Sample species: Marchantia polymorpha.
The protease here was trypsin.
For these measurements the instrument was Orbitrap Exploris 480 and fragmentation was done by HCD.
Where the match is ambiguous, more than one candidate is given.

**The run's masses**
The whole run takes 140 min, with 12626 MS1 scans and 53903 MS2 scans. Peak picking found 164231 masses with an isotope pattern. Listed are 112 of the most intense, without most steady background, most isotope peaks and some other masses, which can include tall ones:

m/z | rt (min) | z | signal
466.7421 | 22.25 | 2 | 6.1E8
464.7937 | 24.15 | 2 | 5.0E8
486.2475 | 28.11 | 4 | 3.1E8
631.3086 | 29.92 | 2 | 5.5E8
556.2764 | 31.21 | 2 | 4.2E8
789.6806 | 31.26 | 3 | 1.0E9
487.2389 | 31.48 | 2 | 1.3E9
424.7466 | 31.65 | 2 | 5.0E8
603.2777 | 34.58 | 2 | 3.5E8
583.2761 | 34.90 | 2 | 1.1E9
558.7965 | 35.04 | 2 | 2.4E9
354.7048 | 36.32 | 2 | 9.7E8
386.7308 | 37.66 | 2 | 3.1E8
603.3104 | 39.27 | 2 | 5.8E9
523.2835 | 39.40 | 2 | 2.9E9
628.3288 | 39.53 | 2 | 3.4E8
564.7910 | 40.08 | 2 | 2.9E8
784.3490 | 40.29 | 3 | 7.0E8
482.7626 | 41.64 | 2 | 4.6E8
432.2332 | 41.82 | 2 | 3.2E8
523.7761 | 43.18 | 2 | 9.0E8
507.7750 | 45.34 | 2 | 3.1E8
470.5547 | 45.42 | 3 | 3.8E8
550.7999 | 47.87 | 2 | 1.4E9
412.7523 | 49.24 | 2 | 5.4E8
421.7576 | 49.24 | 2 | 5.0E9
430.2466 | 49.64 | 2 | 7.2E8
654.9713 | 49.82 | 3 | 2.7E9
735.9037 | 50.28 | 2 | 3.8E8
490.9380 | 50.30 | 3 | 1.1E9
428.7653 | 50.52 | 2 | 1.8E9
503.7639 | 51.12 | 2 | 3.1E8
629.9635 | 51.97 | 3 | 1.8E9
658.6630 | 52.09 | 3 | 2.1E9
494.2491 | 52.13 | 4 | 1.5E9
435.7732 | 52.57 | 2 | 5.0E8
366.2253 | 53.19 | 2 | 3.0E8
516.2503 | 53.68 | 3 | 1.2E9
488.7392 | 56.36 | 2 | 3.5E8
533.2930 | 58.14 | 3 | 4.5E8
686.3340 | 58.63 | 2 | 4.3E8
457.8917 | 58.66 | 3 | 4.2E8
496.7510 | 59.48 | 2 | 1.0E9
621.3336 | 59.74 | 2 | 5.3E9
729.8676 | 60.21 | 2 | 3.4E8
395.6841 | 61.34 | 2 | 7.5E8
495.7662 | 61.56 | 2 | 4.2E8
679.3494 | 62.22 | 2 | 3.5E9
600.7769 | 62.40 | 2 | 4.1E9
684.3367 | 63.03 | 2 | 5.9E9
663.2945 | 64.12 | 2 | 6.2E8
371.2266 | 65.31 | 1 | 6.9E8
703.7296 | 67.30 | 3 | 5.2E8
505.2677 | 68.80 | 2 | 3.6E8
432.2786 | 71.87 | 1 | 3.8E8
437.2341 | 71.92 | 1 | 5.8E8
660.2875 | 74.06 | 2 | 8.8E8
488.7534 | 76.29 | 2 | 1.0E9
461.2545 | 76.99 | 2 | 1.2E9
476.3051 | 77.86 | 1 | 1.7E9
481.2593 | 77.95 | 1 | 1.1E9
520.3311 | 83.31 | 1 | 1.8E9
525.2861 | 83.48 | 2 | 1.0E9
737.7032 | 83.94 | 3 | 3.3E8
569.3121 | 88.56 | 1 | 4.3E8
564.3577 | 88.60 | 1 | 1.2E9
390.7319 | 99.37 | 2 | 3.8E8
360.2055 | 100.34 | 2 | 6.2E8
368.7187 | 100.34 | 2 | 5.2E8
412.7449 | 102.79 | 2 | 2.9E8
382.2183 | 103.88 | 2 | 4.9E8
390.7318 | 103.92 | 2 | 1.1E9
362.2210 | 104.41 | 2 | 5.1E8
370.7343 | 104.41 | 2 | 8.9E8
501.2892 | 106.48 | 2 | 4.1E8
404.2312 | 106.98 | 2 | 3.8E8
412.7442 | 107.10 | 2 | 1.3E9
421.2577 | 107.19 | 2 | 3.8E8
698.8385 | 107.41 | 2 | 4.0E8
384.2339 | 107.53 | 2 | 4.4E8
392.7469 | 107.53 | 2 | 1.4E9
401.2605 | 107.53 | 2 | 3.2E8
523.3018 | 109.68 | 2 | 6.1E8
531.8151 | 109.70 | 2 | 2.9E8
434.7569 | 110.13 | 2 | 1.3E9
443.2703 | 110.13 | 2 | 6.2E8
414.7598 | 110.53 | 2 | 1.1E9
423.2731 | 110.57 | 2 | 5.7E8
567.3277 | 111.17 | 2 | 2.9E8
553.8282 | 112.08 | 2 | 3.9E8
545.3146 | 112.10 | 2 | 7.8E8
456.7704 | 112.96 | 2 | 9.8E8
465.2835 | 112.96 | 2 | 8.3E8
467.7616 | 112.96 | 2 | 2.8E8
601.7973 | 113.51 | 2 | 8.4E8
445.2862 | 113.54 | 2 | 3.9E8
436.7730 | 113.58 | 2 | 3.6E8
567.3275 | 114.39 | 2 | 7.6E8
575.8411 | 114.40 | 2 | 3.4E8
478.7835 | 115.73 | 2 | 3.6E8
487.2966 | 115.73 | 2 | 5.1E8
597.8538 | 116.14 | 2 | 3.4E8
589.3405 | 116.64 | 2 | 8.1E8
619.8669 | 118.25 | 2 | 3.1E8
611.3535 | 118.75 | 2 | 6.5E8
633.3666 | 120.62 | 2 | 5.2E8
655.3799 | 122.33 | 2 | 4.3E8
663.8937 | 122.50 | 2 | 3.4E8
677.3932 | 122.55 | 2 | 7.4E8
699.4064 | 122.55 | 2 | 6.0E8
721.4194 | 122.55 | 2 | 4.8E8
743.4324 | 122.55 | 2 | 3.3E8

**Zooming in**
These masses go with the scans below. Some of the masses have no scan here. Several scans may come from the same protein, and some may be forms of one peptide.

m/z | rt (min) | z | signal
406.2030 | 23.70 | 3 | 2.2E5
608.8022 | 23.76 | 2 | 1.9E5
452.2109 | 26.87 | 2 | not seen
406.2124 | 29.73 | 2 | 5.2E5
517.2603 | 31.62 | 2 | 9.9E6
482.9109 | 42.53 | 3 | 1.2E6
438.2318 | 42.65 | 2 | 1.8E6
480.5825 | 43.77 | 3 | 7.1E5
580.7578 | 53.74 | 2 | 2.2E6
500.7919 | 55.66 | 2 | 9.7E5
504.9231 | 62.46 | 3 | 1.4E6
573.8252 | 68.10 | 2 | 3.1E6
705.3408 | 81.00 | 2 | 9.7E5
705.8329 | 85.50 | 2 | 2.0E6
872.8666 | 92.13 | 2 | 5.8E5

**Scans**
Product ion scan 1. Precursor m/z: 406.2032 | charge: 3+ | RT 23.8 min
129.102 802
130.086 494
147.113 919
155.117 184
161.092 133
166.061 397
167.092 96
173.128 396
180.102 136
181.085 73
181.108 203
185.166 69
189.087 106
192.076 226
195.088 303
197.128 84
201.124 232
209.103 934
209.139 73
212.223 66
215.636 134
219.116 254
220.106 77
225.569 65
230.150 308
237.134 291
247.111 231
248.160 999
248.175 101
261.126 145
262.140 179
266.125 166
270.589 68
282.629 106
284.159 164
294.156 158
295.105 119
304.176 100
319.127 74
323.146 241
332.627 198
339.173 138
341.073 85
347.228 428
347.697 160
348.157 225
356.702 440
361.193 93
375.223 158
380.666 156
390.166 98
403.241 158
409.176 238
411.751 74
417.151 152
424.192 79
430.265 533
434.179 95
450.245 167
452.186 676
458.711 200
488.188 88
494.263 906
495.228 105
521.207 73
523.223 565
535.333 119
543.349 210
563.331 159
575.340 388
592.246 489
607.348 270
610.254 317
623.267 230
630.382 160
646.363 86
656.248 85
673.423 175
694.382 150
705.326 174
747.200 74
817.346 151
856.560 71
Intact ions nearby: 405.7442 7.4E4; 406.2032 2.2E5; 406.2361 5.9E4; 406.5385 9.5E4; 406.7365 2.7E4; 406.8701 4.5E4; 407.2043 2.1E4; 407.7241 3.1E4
Likeliest peptide: AHGGEASIM[+15.9949]VTK
Probability correct: 0.99
Lower-ranked matches: none close
Source protein: mannose-1-phosphate guanylyltransferase (AXG93_4893s1040, A0A176WHS8)
Assignments:
y1-H2O: 129.102
y1-NH3: 130.086
y1: 147.113
internal-HG-CO: 167.092
internal-SI-CO: 173.128
a2: 181.108
internal-HG: 195.088
internal-SI: 201.124
b2: 209.103
internal-M[+15.9949]V-CO: 219.116
y2-H2O: 230.150
internal-M[+15.9949]V: 247.111
y2: 248.160
internal-IM[+15.9949]: 261.126
b3: 266.125
y5++: 304.176
b4: 323.146
y3: 347.228
y6++: 347.697
internal-SIM[+15.9949]: 348.157
a5: 424.192
y4-CH4SO: 430.265
b5-H2O: 434.179
b5: 452.186
y4: 494.263
a6: 495.228
b6: 523.223
y5-CH4SO: 543.349
b7-H2O: 592.246
y5: 607.348
b7: 610.254
y6-CH4SO: 630.382
y6: 694.382
b8-H2O: 705.326

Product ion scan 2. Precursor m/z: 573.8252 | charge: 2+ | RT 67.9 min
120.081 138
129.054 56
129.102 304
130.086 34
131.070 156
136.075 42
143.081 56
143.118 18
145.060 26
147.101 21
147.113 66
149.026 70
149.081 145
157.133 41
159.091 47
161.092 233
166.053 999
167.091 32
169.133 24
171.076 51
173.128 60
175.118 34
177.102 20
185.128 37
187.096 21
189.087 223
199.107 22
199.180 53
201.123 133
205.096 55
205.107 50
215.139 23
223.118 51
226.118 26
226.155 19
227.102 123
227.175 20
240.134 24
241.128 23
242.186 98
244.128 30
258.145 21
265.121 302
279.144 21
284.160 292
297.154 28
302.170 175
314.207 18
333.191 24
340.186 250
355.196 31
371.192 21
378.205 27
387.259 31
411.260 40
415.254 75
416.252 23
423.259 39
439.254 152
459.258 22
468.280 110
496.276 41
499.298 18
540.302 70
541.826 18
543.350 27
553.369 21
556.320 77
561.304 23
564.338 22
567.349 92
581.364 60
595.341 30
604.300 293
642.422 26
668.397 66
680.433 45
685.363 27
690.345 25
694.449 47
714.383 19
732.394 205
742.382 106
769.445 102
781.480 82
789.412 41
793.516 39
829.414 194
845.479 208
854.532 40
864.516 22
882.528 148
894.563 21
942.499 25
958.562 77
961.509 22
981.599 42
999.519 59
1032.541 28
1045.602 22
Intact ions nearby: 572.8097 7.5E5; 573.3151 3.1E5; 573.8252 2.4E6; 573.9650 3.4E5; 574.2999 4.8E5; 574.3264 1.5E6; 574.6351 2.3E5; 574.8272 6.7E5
Likeliest peptide: TSILKPEIVM[+15.9949]
Probability correct: 0.99
Lower-ranked matches: none close
Source protein: mannose-1-phosphate guanylyltransferase (AXG93_4893s1040, A0A176WHS8)
Assignments:
a2: 161.092
y1: 166.053
b2-H2O: 171.076
b2: 189.087
internal-PE-CO: 199.107
internal-IL-CO: 199.180
y2-CH4SO: 201.123
internal-KP: 226.155
internal-PE: 227.102
internal-IL: 227.175
internal-LK: 242.186
y2: 265.121
b3-H2O: 284.160
b3: 302.170
y3-CH4SO: 314.207
internal-PEI: 340.186
internal-KPE: 355.196
y3: 378.205
a4: 387.259
b4: 415.254
internal-PEIV: 439.254
internal-LKPE: 468.280
y5-CH4SO: 540.302
p-CH4SO++: 541.826
b5: 543.350
y5: 604.300
y6-CH4SO: 668.397
y6-H2O: 714.383
y6: 732.394
b7: 769.445
y7-CH4SO: 781.480
y7: 845.479
a8: 854.532
b8-H2O: 864.516
b8: 882.528
y8-CH4SO: 894.563
y8: 958.562
b9: 981.599
y9: 1045.602
Apparently also in the isolation window: LDKVEDLWK/2 at m/z 573.31, with y1 147.113, y2 333.191, y4 561.304, y5 690.345, y6 789.412, b8 999.519, y8 1032.541

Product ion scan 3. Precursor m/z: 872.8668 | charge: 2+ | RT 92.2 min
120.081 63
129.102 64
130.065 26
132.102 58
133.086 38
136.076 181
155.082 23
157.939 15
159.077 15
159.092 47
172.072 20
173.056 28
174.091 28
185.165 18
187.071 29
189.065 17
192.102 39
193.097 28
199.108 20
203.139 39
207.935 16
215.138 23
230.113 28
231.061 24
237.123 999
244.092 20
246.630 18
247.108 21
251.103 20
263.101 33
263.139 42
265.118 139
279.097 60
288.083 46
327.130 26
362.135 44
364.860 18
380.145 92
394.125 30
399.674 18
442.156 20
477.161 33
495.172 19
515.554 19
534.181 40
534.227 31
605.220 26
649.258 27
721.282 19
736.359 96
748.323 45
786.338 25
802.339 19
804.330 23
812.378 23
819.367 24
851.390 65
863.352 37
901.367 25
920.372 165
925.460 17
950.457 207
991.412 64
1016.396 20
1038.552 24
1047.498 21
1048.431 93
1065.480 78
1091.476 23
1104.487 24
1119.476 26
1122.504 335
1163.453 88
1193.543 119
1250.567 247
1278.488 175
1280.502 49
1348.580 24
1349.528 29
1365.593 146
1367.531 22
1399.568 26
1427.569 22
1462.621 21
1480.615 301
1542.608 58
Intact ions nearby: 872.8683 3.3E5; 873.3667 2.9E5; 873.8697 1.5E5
Likeliest peptide: TYDDGAGDVDRDFDAL
Probability correct: 0.99
Lower-ranked matches: none close
Source protein: EF-hand domain-containing protein (AXG93_4620s1440, A0A176VWZ9)
Assignments:
imm(F): 120.081
y1: 132.102
imm(Y): 136.076
internal-DA-CO: 159.077
internal-DG: 173.056
internal-DA: 187.071
y2: 203.139
internal-DD: 231.061
a2: 237.123
internal-DGA: 244.092
b2-H2O: 247.108
internal-YD-CO: 251.103
internal-DF: 263.101
b2: 265.118
internal-YD: 279.097
internal-DDG: 288.083
b3-H2O: 362.135
b3: 380.145
internal-YDD: 394.125
b4-H2O: 477.161
b4: 495.172
b5-H2O: 534.181
internal-DRDF: 534.227
b6-H2O: 605.220
y6: 736.359
y7: 851.390
y8: 950.457
y9: 1065.480
y10-H2O: 1104.487
y10: 1122.504
y11: 1193.543
y12: 1250.567
b12: 1280.502
y13: 1365.593
a13: 1399.568
b13: 1427.569
y14: 1480.615
b14: 1542.608

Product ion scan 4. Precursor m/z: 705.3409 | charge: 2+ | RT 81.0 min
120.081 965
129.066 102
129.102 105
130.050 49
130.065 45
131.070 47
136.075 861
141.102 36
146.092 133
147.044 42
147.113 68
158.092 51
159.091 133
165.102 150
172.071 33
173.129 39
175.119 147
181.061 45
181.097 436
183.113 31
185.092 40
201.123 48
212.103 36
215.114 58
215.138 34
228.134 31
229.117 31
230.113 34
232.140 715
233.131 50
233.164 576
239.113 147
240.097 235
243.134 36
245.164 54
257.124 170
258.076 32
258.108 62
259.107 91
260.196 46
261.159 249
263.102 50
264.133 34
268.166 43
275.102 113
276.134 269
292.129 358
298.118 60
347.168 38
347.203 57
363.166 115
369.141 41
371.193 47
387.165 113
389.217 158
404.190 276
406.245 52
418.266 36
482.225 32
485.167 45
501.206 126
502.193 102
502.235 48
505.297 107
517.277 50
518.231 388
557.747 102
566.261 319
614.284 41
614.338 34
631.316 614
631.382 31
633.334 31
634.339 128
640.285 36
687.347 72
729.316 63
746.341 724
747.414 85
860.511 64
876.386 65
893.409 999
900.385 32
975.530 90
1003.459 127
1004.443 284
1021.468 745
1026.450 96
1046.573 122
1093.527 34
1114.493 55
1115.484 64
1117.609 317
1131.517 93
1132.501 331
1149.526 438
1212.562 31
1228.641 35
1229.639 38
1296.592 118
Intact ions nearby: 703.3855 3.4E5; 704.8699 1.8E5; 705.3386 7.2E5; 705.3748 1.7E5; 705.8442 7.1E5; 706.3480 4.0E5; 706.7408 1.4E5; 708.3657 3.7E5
Likeliest peptide: IFQQFDLNGDGR
Probability correct: 0.99
Lower-ranked matches: none close
Source protein: EF-hand domain-containing protein (AXG93_4620s1440, A0A176VWZ9)
Assignments:
imm(F): 120.081
y1-NH3: 158.092
internal-NG: 172.071
y1: 175.119
internal-DL-CO: 201.123
y2-NH3: 215.114
internal-LN: 228.134
internal-DL: 229.117
y2: 232.140
a2: 233.164
internal-QQ: 257.124
b2: 261.159
internal-FD: 263.102
internal-FQ: 276.134
y3: 347.168
y4-NH3: 387.165
b3: 389.217
y4: 404.190
y5-NH3: 501.206
y9-H2O++: 502.235
b4: 517.277
y5: 518.231
y10-H2O++: 566.261
y6-NH3: 614.284
y6: 631.316
y11-NH3++: 640.285
y7-NH3: 729.316
y7: 746.341
y8-NH3: 876.386
y8: 893.409
y9-H2O: 1003.459
y9-NH3: 1004.443
y9: 1021.468
y10-H2O: 1131.517
y10-NH3: 1132.501
y10: 1149.526
y11: 1296.592

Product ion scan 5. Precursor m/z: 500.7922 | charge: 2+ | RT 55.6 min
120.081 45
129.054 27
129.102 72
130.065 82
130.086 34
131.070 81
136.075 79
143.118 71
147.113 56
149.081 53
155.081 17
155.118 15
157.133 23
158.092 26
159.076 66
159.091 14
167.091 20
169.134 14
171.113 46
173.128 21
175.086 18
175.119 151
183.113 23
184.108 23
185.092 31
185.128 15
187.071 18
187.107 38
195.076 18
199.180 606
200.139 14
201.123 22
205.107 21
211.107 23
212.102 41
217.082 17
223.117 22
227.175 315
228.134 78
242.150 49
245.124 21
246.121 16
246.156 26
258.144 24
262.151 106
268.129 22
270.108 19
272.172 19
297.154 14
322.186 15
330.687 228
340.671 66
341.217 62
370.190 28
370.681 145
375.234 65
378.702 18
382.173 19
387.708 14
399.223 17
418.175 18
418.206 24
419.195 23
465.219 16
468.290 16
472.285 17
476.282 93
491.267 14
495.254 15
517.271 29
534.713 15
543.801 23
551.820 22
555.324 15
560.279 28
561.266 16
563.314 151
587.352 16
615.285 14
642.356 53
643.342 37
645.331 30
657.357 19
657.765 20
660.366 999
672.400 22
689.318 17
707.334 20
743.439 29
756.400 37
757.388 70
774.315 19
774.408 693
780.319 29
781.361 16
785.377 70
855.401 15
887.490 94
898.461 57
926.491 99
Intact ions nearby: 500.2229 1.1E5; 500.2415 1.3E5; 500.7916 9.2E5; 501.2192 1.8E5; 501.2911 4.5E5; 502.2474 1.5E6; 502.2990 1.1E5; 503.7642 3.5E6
Likeliest peptide: LLNPSTLSR
Probability correct: 0.99
Lower-ranked matches: none close
Source protein: mannose-1-phosphate guanylyltransferase (AXG93_4893s1040, A0A176WHS8)
Assignments:
y1-NH3: 158.092
internal-LS-CO: 173.128
y1: 175.119
internal-LS-H2O: 183.113
internal-NP-CO: 184.108
internal-PS: 185.092
a2: 199.180
internal-LN-CO: 200.139
internal-LS: 201.123
internal-NP: 212.102
b2: 227.175
internal-LN: 228.134
y2-NH3: 245.124
y2: 262.151
y6++: 330.687
b3: 341.217
y3: 375.234
y7-H2O++: 378.702
y7++: 387.708
internal-PSTL: 399.223
y4: 476.282
y5: 563.314
y6-H2O: 642.356
y6-NH3: 643.342
y6: 660.366
y7-H2O: 756.400
y7-NH3: 757.388
y7: 774.408
y8: 887.490

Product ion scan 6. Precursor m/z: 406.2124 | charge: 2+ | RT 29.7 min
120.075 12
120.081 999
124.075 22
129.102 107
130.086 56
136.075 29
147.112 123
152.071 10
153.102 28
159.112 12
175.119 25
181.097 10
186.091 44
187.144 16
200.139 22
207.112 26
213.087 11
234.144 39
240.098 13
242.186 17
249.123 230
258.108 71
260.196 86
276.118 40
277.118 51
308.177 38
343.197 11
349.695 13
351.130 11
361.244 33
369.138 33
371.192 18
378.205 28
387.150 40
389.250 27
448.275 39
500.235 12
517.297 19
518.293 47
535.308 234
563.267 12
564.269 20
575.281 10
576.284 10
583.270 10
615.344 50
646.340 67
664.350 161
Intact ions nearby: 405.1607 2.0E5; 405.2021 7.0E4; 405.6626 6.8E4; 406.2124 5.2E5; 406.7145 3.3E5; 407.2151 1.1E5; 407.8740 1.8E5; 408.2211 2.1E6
Likeliest peptide: FESSTLK
Probability correct: 0.98
Lower-ranked matches: none close
Source protein: EF-hand domain-containing protein (AXG93_4620s1440, A0A176VWZ9)
Assignments:
imm(F): 120.081
y1-H2O: 129.102
y1-NH3: 130.086
y1: 147.112
y2-H2O: 242.186
a2: 249.123
internal-SST-H2O: 258.108
y2: 260.196
internal-SST: 276.118
b2: 277.118
y3: 361.244
y4: 448.275
y5-H2O: 517.297
y5: 535.308
y6-H2O: 646.340
y6: 664.350

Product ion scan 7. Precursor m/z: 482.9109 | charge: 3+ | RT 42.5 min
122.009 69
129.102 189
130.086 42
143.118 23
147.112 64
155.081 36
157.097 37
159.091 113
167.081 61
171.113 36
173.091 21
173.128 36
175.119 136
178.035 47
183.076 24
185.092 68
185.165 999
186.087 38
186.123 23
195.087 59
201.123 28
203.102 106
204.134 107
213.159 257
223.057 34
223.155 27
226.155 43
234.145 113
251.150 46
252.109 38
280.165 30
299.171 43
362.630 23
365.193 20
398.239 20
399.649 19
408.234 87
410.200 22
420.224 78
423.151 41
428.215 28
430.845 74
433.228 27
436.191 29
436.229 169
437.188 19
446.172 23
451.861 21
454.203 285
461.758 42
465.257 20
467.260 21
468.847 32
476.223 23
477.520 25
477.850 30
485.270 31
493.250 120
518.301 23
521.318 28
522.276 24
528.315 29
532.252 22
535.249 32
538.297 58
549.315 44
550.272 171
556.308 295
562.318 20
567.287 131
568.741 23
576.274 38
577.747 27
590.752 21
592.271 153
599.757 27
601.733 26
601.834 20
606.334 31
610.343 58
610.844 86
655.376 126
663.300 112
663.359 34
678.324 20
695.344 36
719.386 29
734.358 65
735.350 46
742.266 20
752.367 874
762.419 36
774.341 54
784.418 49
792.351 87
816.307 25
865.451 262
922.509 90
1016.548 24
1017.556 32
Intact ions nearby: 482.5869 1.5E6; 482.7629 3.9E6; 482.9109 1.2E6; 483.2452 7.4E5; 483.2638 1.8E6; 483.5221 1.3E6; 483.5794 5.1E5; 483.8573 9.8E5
Likeliest peptide: KPTASAVEAGDWSK
Probability correct: 0.99
Lower-ranked matches: none close
Source protein: EF-hand domain-containing protein (AXG93_4620s1440, A0A176VWZ9)
Assignments:
y1-H2O: 129.102
y1-NH3: 130.086
y1: 147.112
imm(W): 159.091
b2: 226.155
y2: 234.145
b4: 398.239
y3: 420.224
b5-H2O: 467.260
b5: 485.270
a6: 528.315
y4: 535.249
b6-H2O: 538.297
b6: 556.308
y5: 592.271
b7: 655.376
y7-H2O: 774.341
b8: 784.418
y7: 792.351

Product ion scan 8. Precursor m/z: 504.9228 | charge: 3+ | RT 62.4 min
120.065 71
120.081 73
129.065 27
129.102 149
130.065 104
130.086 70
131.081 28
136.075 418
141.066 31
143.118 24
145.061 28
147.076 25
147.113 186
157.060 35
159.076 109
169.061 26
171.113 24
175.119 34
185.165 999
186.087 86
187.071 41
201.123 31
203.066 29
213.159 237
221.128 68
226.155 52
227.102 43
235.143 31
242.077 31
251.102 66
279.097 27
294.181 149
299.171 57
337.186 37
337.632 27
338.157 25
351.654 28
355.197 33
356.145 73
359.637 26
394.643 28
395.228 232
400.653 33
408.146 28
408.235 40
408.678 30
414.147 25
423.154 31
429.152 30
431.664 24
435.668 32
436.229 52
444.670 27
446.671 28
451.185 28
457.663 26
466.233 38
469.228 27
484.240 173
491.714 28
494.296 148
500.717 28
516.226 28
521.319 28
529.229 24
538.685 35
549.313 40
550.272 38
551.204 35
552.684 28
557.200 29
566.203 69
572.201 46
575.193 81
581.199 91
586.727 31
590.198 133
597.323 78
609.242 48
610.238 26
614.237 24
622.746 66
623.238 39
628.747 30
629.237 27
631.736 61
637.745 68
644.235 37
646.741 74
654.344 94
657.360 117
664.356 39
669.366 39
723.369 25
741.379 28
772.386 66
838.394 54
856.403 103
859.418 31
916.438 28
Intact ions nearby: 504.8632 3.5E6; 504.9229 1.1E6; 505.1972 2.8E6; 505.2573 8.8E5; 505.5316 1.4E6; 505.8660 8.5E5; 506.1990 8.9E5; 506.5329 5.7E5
Likeliest peptide: KPEELGSDYVTFK
Probability correct: 0.99
Lower-ranked matches: none close
Source protein: EF-hand domain-containing protein (AXG93_4620s1440, A0A176VWZ9)
Assignments:
imm(F): 120.081
y1-H2O: 129.102
y1-NH3: 130.086
imm(Y): 136.075
y1: 147.113
b2: 226.155
y2: 294.181
b3-H2O: 337.186
b3: 355.197
internal-PEE: 356.145
y3: 395.228
b4-H2O: 466.233
internal-PEEL: 469.228
b4: 484.240
y4: 494.296
b5: 597.323
b6: 654.344
y5: 657.360
b7-H2O: 723.369
b7: 741.379
y6: 772.386
b8-H2O: 838.394
b8: 856.403
y7: 859.418
y8: 916.438

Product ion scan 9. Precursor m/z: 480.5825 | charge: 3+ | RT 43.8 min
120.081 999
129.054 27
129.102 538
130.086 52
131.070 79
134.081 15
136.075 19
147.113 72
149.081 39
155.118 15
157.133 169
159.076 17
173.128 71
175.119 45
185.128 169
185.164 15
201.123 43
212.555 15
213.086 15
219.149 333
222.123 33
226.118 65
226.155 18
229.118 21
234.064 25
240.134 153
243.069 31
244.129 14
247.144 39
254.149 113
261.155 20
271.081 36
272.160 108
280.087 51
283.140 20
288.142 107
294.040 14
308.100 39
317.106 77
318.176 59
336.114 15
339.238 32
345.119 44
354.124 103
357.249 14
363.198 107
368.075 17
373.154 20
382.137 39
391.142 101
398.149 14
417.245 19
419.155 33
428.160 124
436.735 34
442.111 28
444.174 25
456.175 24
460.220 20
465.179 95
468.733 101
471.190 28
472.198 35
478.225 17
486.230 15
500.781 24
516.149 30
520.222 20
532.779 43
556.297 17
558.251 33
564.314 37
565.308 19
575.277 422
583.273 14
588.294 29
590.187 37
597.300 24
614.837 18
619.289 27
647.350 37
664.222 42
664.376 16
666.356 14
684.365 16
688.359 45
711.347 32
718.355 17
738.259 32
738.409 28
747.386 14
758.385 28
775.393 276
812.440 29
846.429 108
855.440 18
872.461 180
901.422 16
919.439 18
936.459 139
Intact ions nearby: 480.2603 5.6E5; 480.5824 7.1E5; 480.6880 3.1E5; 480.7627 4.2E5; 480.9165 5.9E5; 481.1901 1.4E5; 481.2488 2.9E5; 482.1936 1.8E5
Likeliest peptide: FVEKPQM[+15.9949]FVGNK
Probability correct: 0.99
Lower-ranked matches: none close
Source protein: mannose-1-phosphate guanylyltransferase (AXG93_4893s1040, A0A176WHS8)
Assignments:
imm(F): 120.081
y1-H2O: 129.102
y1-NH3: 130.086
y1: 147.113
a2: 219.149
y2-NH3: 244.129
b2: 247.144
y2: 261.155
y3: 318.176
internal-PQM[+15.9949]: 373.154
y4: 417.245
y8-CH4SO++: 436.735
y8-NH3++: 460.220
y8++: 468.733
y9-CH4SO++: 500.781
internal-PQM[+15.9949]F: 520.222
y9++: 532.779
y5: 564.314
y10-H2O++: 588.294
y10++: 597.300
internal-PQM[+15.9949]FV: 619.289
y6-CH4SO: 647.350
y6: 711.347
y8-CH4SO: 872.461
y8-NH3: 919.439
y8: 936.459
Apparently also in the isolation window: LASLPDSTR/2 at m/z 480.26, with y1 175.119, b2 185.128, b3 272.160, y3 363.198, y4 478.225, y5 575.277, y6 688.359, y7 775.393, y8 846.429

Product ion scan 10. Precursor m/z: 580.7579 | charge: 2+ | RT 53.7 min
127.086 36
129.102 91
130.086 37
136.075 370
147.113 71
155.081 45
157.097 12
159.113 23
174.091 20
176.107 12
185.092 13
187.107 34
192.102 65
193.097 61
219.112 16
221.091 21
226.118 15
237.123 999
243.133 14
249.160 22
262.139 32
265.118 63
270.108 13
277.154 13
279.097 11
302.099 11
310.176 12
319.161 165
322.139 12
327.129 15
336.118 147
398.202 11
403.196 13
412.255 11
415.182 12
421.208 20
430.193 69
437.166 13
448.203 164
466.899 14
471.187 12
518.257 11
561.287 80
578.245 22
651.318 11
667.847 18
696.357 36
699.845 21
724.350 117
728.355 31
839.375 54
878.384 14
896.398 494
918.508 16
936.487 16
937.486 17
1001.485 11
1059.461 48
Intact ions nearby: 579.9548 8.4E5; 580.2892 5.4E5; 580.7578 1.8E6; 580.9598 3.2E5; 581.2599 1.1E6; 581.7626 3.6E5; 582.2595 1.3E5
Likeliest peptide: TYGDYIEGDK
Probability correct: 0.99
Lower-ranked matches: none close
Source protein: EF-hand domain-containing protein (AXG93_4620s1440, A0A176VWZ9)
Assignments:
y1-H2O: 129.102
y1-NH3: 130.086
imm(Y): 136.075
y1: 147.113
internal-YG-CO: 193.097
internal-YG: 221.091
a2: 237.123
internal-IE: 243.133
internal-YI-CO: 249.160
y2: 262.139
b2: 265.118
internal-YI: 277.154
internal-DY: 279.097
internal-EGD: 302.099
y3: 319.161
b3: 322.139
internal-YGD: 336.118
internal-IEGD: 415.182
y4-H2O: 430.193
b4: 437.166
y4: 448.203
y5: 561.287
y6: 724.350
y7: 839.375
y8-H2O: 878.384
y8: 896.398
y9: 1059.461

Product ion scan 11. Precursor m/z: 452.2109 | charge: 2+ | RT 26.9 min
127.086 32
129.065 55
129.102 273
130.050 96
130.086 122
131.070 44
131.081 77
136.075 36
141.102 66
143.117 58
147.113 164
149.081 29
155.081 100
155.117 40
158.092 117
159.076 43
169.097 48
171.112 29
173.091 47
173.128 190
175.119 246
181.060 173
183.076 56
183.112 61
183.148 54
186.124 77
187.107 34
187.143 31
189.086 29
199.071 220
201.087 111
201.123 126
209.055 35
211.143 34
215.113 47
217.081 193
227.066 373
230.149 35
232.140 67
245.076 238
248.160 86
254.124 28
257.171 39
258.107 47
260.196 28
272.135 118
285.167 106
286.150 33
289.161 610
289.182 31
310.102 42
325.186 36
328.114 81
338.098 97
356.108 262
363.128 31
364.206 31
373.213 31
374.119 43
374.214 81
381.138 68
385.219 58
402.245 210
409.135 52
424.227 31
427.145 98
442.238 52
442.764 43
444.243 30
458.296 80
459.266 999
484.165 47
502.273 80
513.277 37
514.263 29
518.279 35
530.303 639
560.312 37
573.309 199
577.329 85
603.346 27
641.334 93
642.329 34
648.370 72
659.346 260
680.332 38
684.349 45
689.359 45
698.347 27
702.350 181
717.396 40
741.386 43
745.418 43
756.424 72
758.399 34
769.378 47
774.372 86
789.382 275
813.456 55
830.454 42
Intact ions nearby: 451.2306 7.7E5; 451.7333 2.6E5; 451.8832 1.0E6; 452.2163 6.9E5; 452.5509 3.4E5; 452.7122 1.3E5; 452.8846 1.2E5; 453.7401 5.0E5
Likeliest peptide: EDEAGLGGR
Probability correct: 0.99
Lower-ranked matches: none close
Source protein: EF-hand domain-containing protein (AXG93_4620s1440, A0A176VWZ9)
Assignments:
internal-AG: 129.065
internal-GL-CO: 143.117
y1-NH3: 158.092
internal-GL: 171.112
internal-EA-CO: 173.091
y1: 175.119
internal-EA-H2O: 183.076
internal-EA: 201.087
y2-NH3: 215.113
a2: 217.081
b2-H2O: 227.066
y2: 232.140
b2: 245.076
internal-EAG: 258.107
y3-NH3: 272.135
y3: 289.161
b3-H2O: 356.108
b3: 374.119
y4-NH3: 385.219
y4: 402.245
b4-H2O: 427.145
y5-NH3: 442.238
y5: 459.266
b5-H2O: 484.165
y6-NH3: 513.277
y6: 530.303
y7-H2O: 641.334
y7: 659.346
y8: 774.372

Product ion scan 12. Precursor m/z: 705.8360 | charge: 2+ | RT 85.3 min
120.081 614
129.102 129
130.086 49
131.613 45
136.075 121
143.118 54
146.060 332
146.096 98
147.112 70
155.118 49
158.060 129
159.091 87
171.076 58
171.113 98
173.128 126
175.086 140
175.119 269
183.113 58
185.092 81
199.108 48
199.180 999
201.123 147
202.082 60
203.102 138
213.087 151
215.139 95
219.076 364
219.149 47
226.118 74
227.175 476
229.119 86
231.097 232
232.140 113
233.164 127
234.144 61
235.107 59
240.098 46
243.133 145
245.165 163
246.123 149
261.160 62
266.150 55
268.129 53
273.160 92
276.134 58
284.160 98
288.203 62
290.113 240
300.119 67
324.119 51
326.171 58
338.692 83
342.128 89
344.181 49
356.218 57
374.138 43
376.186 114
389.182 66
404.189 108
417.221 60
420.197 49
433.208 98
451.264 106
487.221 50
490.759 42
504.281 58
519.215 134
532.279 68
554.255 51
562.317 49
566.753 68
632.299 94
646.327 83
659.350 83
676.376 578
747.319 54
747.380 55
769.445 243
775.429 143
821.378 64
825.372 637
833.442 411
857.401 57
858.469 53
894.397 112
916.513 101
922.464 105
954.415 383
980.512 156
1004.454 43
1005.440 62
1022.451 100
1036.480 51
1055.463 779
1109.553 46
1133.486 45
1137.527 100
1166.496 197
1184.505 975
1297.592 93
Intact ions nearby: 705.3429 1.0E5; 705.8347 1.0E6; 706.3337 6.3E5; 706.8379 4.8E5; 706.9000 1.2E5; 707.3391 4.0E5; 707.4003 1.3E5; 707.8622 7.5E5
Against scan 4, the neutral mass is about 0.99 Da heavier. Shared peaks include that scan's b2, y1, y2 and y4. Shifted by that mass: that scan's y5 to 519.215, y6 to 632.299, y7 to 747.319, y8 to 894.397, y9 to 1022.451.
Likeliest peptide: IFQQFDLN[+0.9840]GDGR
Probability correct: 0.90
Lower-ranked matches: none close
Source protein: EF-hand domain-containing protein (AXG93_4620s1440, A0A176VWZ9)
Assignments:
imm(F): 120.081
y1: 175.119
y2: 232.140
a2: 233.164
b2: 261.160
y4: 404.189
y5: 519.215
y10-H2O++: 566.753
y6: 632.299
y7: 747.319
y8: 894.397
y9: 1022.451
y10-NH3: 1133.486
y11: 1297.592

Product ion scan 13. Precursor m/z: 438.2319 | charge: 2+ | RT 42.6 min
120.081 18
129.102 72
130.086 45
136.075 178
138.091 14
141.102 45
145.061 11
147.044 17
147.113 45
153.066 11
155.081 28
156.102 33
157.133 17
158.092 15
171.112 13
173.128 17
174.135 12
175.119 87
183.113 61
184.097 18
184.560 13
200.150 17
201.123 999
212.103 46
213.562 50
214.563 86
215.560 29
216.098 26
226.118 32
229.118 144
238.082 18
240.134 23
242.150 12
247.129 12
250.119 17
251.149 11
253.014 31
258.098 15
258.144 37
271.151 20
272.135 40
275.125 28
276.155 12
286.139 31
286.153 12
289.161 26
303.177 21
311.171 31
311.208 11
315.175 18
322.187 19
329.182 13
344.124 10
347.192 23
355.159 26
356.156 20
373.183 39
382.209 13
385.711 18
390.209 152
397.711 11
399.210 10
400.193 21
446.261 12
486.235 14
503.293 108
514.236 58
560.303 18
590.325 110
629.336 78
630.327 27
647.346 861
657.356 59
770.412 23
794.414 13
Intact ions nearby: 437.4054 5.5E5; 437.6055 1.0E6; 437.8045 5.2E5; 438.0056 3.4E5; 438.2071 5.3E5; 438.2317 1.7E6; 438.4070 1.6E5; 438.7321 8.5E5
Likeliest peptide: DLGSISQR
Probability correct: 0.99
Lower-ranked matches: none close
Source protein: EF-hand domain-containing protein (AXG93_4620s1440, A0A176VWZ9)
Assignments:
internal-GS: 145.061
y1-NH3: 158.092
internal-LG: 171.112
y1: 175.119
a2: 201.123
internal-SQ: 216.098
b2: 229.118
a3: 258.144
b3: 286.139
y2-NH3: 286.153
y2: 303.177
internal-ISQ-H2O: 311.171
y6-H2O++: 315.175
internal-ISQ: 329.182
b4-H2O: 355.159
y3-NH3: 373.183
y3: 390.209
y4: 503.293
y5: 590.325
y6-H2O: 629.336
y6: 647.346

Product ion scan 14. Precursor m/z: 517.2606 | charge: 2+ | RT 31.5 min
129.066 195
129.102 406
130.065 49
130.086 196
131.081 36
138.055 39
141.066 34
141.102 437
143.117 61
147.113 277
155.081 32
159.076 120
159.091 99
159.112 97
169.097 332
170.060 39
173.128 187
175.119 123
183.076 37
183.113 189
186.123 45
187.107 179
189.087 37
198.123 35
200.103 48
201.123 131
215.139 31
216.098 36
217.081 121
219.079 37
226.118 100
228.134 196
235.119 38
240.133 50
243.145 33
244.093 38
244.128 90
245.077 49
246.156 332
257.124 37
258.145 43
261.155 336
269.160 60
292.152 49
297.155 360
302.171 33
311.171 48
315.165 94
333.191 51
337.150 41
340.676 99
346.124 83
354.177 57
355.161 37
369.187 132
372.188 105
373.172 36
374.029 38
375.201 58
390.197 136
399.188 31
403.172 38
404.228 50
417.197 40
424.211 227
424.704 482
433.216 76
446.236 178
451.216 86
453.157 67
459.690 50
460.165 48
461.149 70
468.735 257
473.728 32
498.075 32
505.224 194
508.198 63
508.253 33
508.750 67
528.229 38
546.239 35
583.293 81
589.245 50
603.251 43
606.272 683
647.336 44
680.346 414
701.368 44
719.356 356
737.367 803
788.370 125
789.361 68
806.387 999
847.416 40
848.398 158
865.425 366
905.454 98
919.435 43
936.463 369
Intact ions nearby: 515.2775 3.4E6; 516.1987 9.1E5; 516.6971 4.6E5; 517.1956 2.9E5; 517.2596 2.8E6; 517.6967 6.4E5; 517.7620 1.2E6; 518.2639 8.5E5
Likeliest peptide: GAVSITDENK
Probability correct: 0.99
Lower-ranked matches: none close
Source protein: EF-hand domain-containing protein (AXG93_4620s1440, A0A176VWZ9)
Assignments:
b2: 129.066
y1-H2O: 129.102
y1-NH3: 130.086
y1: 147.113
b3: 228.134
internal-AVS-H2O: 240.133
y2-H2O: 243.145
y2-NH3: 244.128
internal-AVS: 258.145
y2: 261.155
b4-H2O: 297.155
internal-SIT: 302.171
b4: 315.165
internal-TDE: 346.124
y3-H2O: 372.188
y3-NH3: 373.172
y3: 390.197
internal-SITD: 417.197
internal-TDEN: 460.165
y4: 505.224
p-H2O++: 508.253
p-NH3++: 508.750
y5-NH3: 589.245
y5: 606.272
y6: 719.356
y7-H2O: 788.370
y7-NH3: 789.361
y7: 806.387
y8: 905.454

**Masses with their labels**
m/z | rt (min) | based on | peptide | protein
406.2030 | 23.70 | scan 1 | AHGGEASIM[+15.9949]VTK | mannose-1-phosphate guanylyltransferase (A0A176WHS8)
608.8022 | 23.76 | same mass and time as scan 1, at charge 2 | AHGGEASIM[+15.9949]VTK | mannose-1-phosphate guanylyltransferase (A0A176WHS8)
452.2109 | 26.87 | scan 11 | EDEAGLGGR | EF-hand domain-containing protein (A0A176VWZ9)
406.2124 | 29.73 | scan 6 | FESSTLK | EF-hand domain-containing protein (A0A176VWZ9)
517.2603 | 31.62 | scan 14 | GAVSITDENK | EF-hand domain-containing protein (A0A176VWZ9)
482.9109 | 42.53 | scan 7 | KPTASAVEAGDWSK | EF-hand domain-containing protein (A0A176VWZ9)
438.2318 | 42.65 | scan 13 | DLGSISQR | EF-hand domain-containing protein (A0A176VWZ9)
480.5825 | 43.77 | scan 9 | FVEKPQM[+15.9949]FVGNK | mannose-1-phosphate guanylyltransferase (A0A176WHS8)
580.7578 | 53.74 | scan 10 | TYGDYIEGDK | EF-hand domain-containing protein (A0A176VWZ9)
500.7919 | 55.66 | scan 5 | LLNPSTLSR | mannose-1-phosphate guanylyltransferase (A0A176WHS8)
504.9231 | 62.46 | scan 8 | KPEELGSDYVTFK | EF-hand domain-containing protein (A0A176VWZ9)
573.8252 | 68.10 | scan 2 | TSILKPEIVM[+15.9949] | mannose-1-phosphate guanylyltransferase (A0A176WHS8)
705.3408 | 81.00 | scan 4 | IFQQFDLNGDGR | EF-hand domain-containing protein (A0A176VWZ9)
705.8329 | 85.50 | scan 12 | IFQQFDLN[+0.9840]GDGR | EF-hand domain-containing protein (A0A176VWZ9)
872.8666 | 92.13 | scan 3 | TYDDGAGDVDRDFDAL | EF-hand domain-containing protein (A0A176VWZ9)

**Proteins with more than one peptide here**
- Scans 1, 2, 5 and 9: 4 peptides of mannose-1-phosphate guanylyltransferase (AXG93_4893s1040, A0A176WHS8). These scans cover residues 127-138, 160-171, 178-186 and 352-361 of its 361 residues.
- Scans 3, 4, 6, 7, 8, 10, 11, 12, 13 and 14: 9 peptides of EF-hand domain-containing protein (AXG93_4620s1440, A0A176VWZ9). These scans cover residues 25-36, 70-79, 89-104, 143-152, 205-248 and 601-607 of its 857 residues.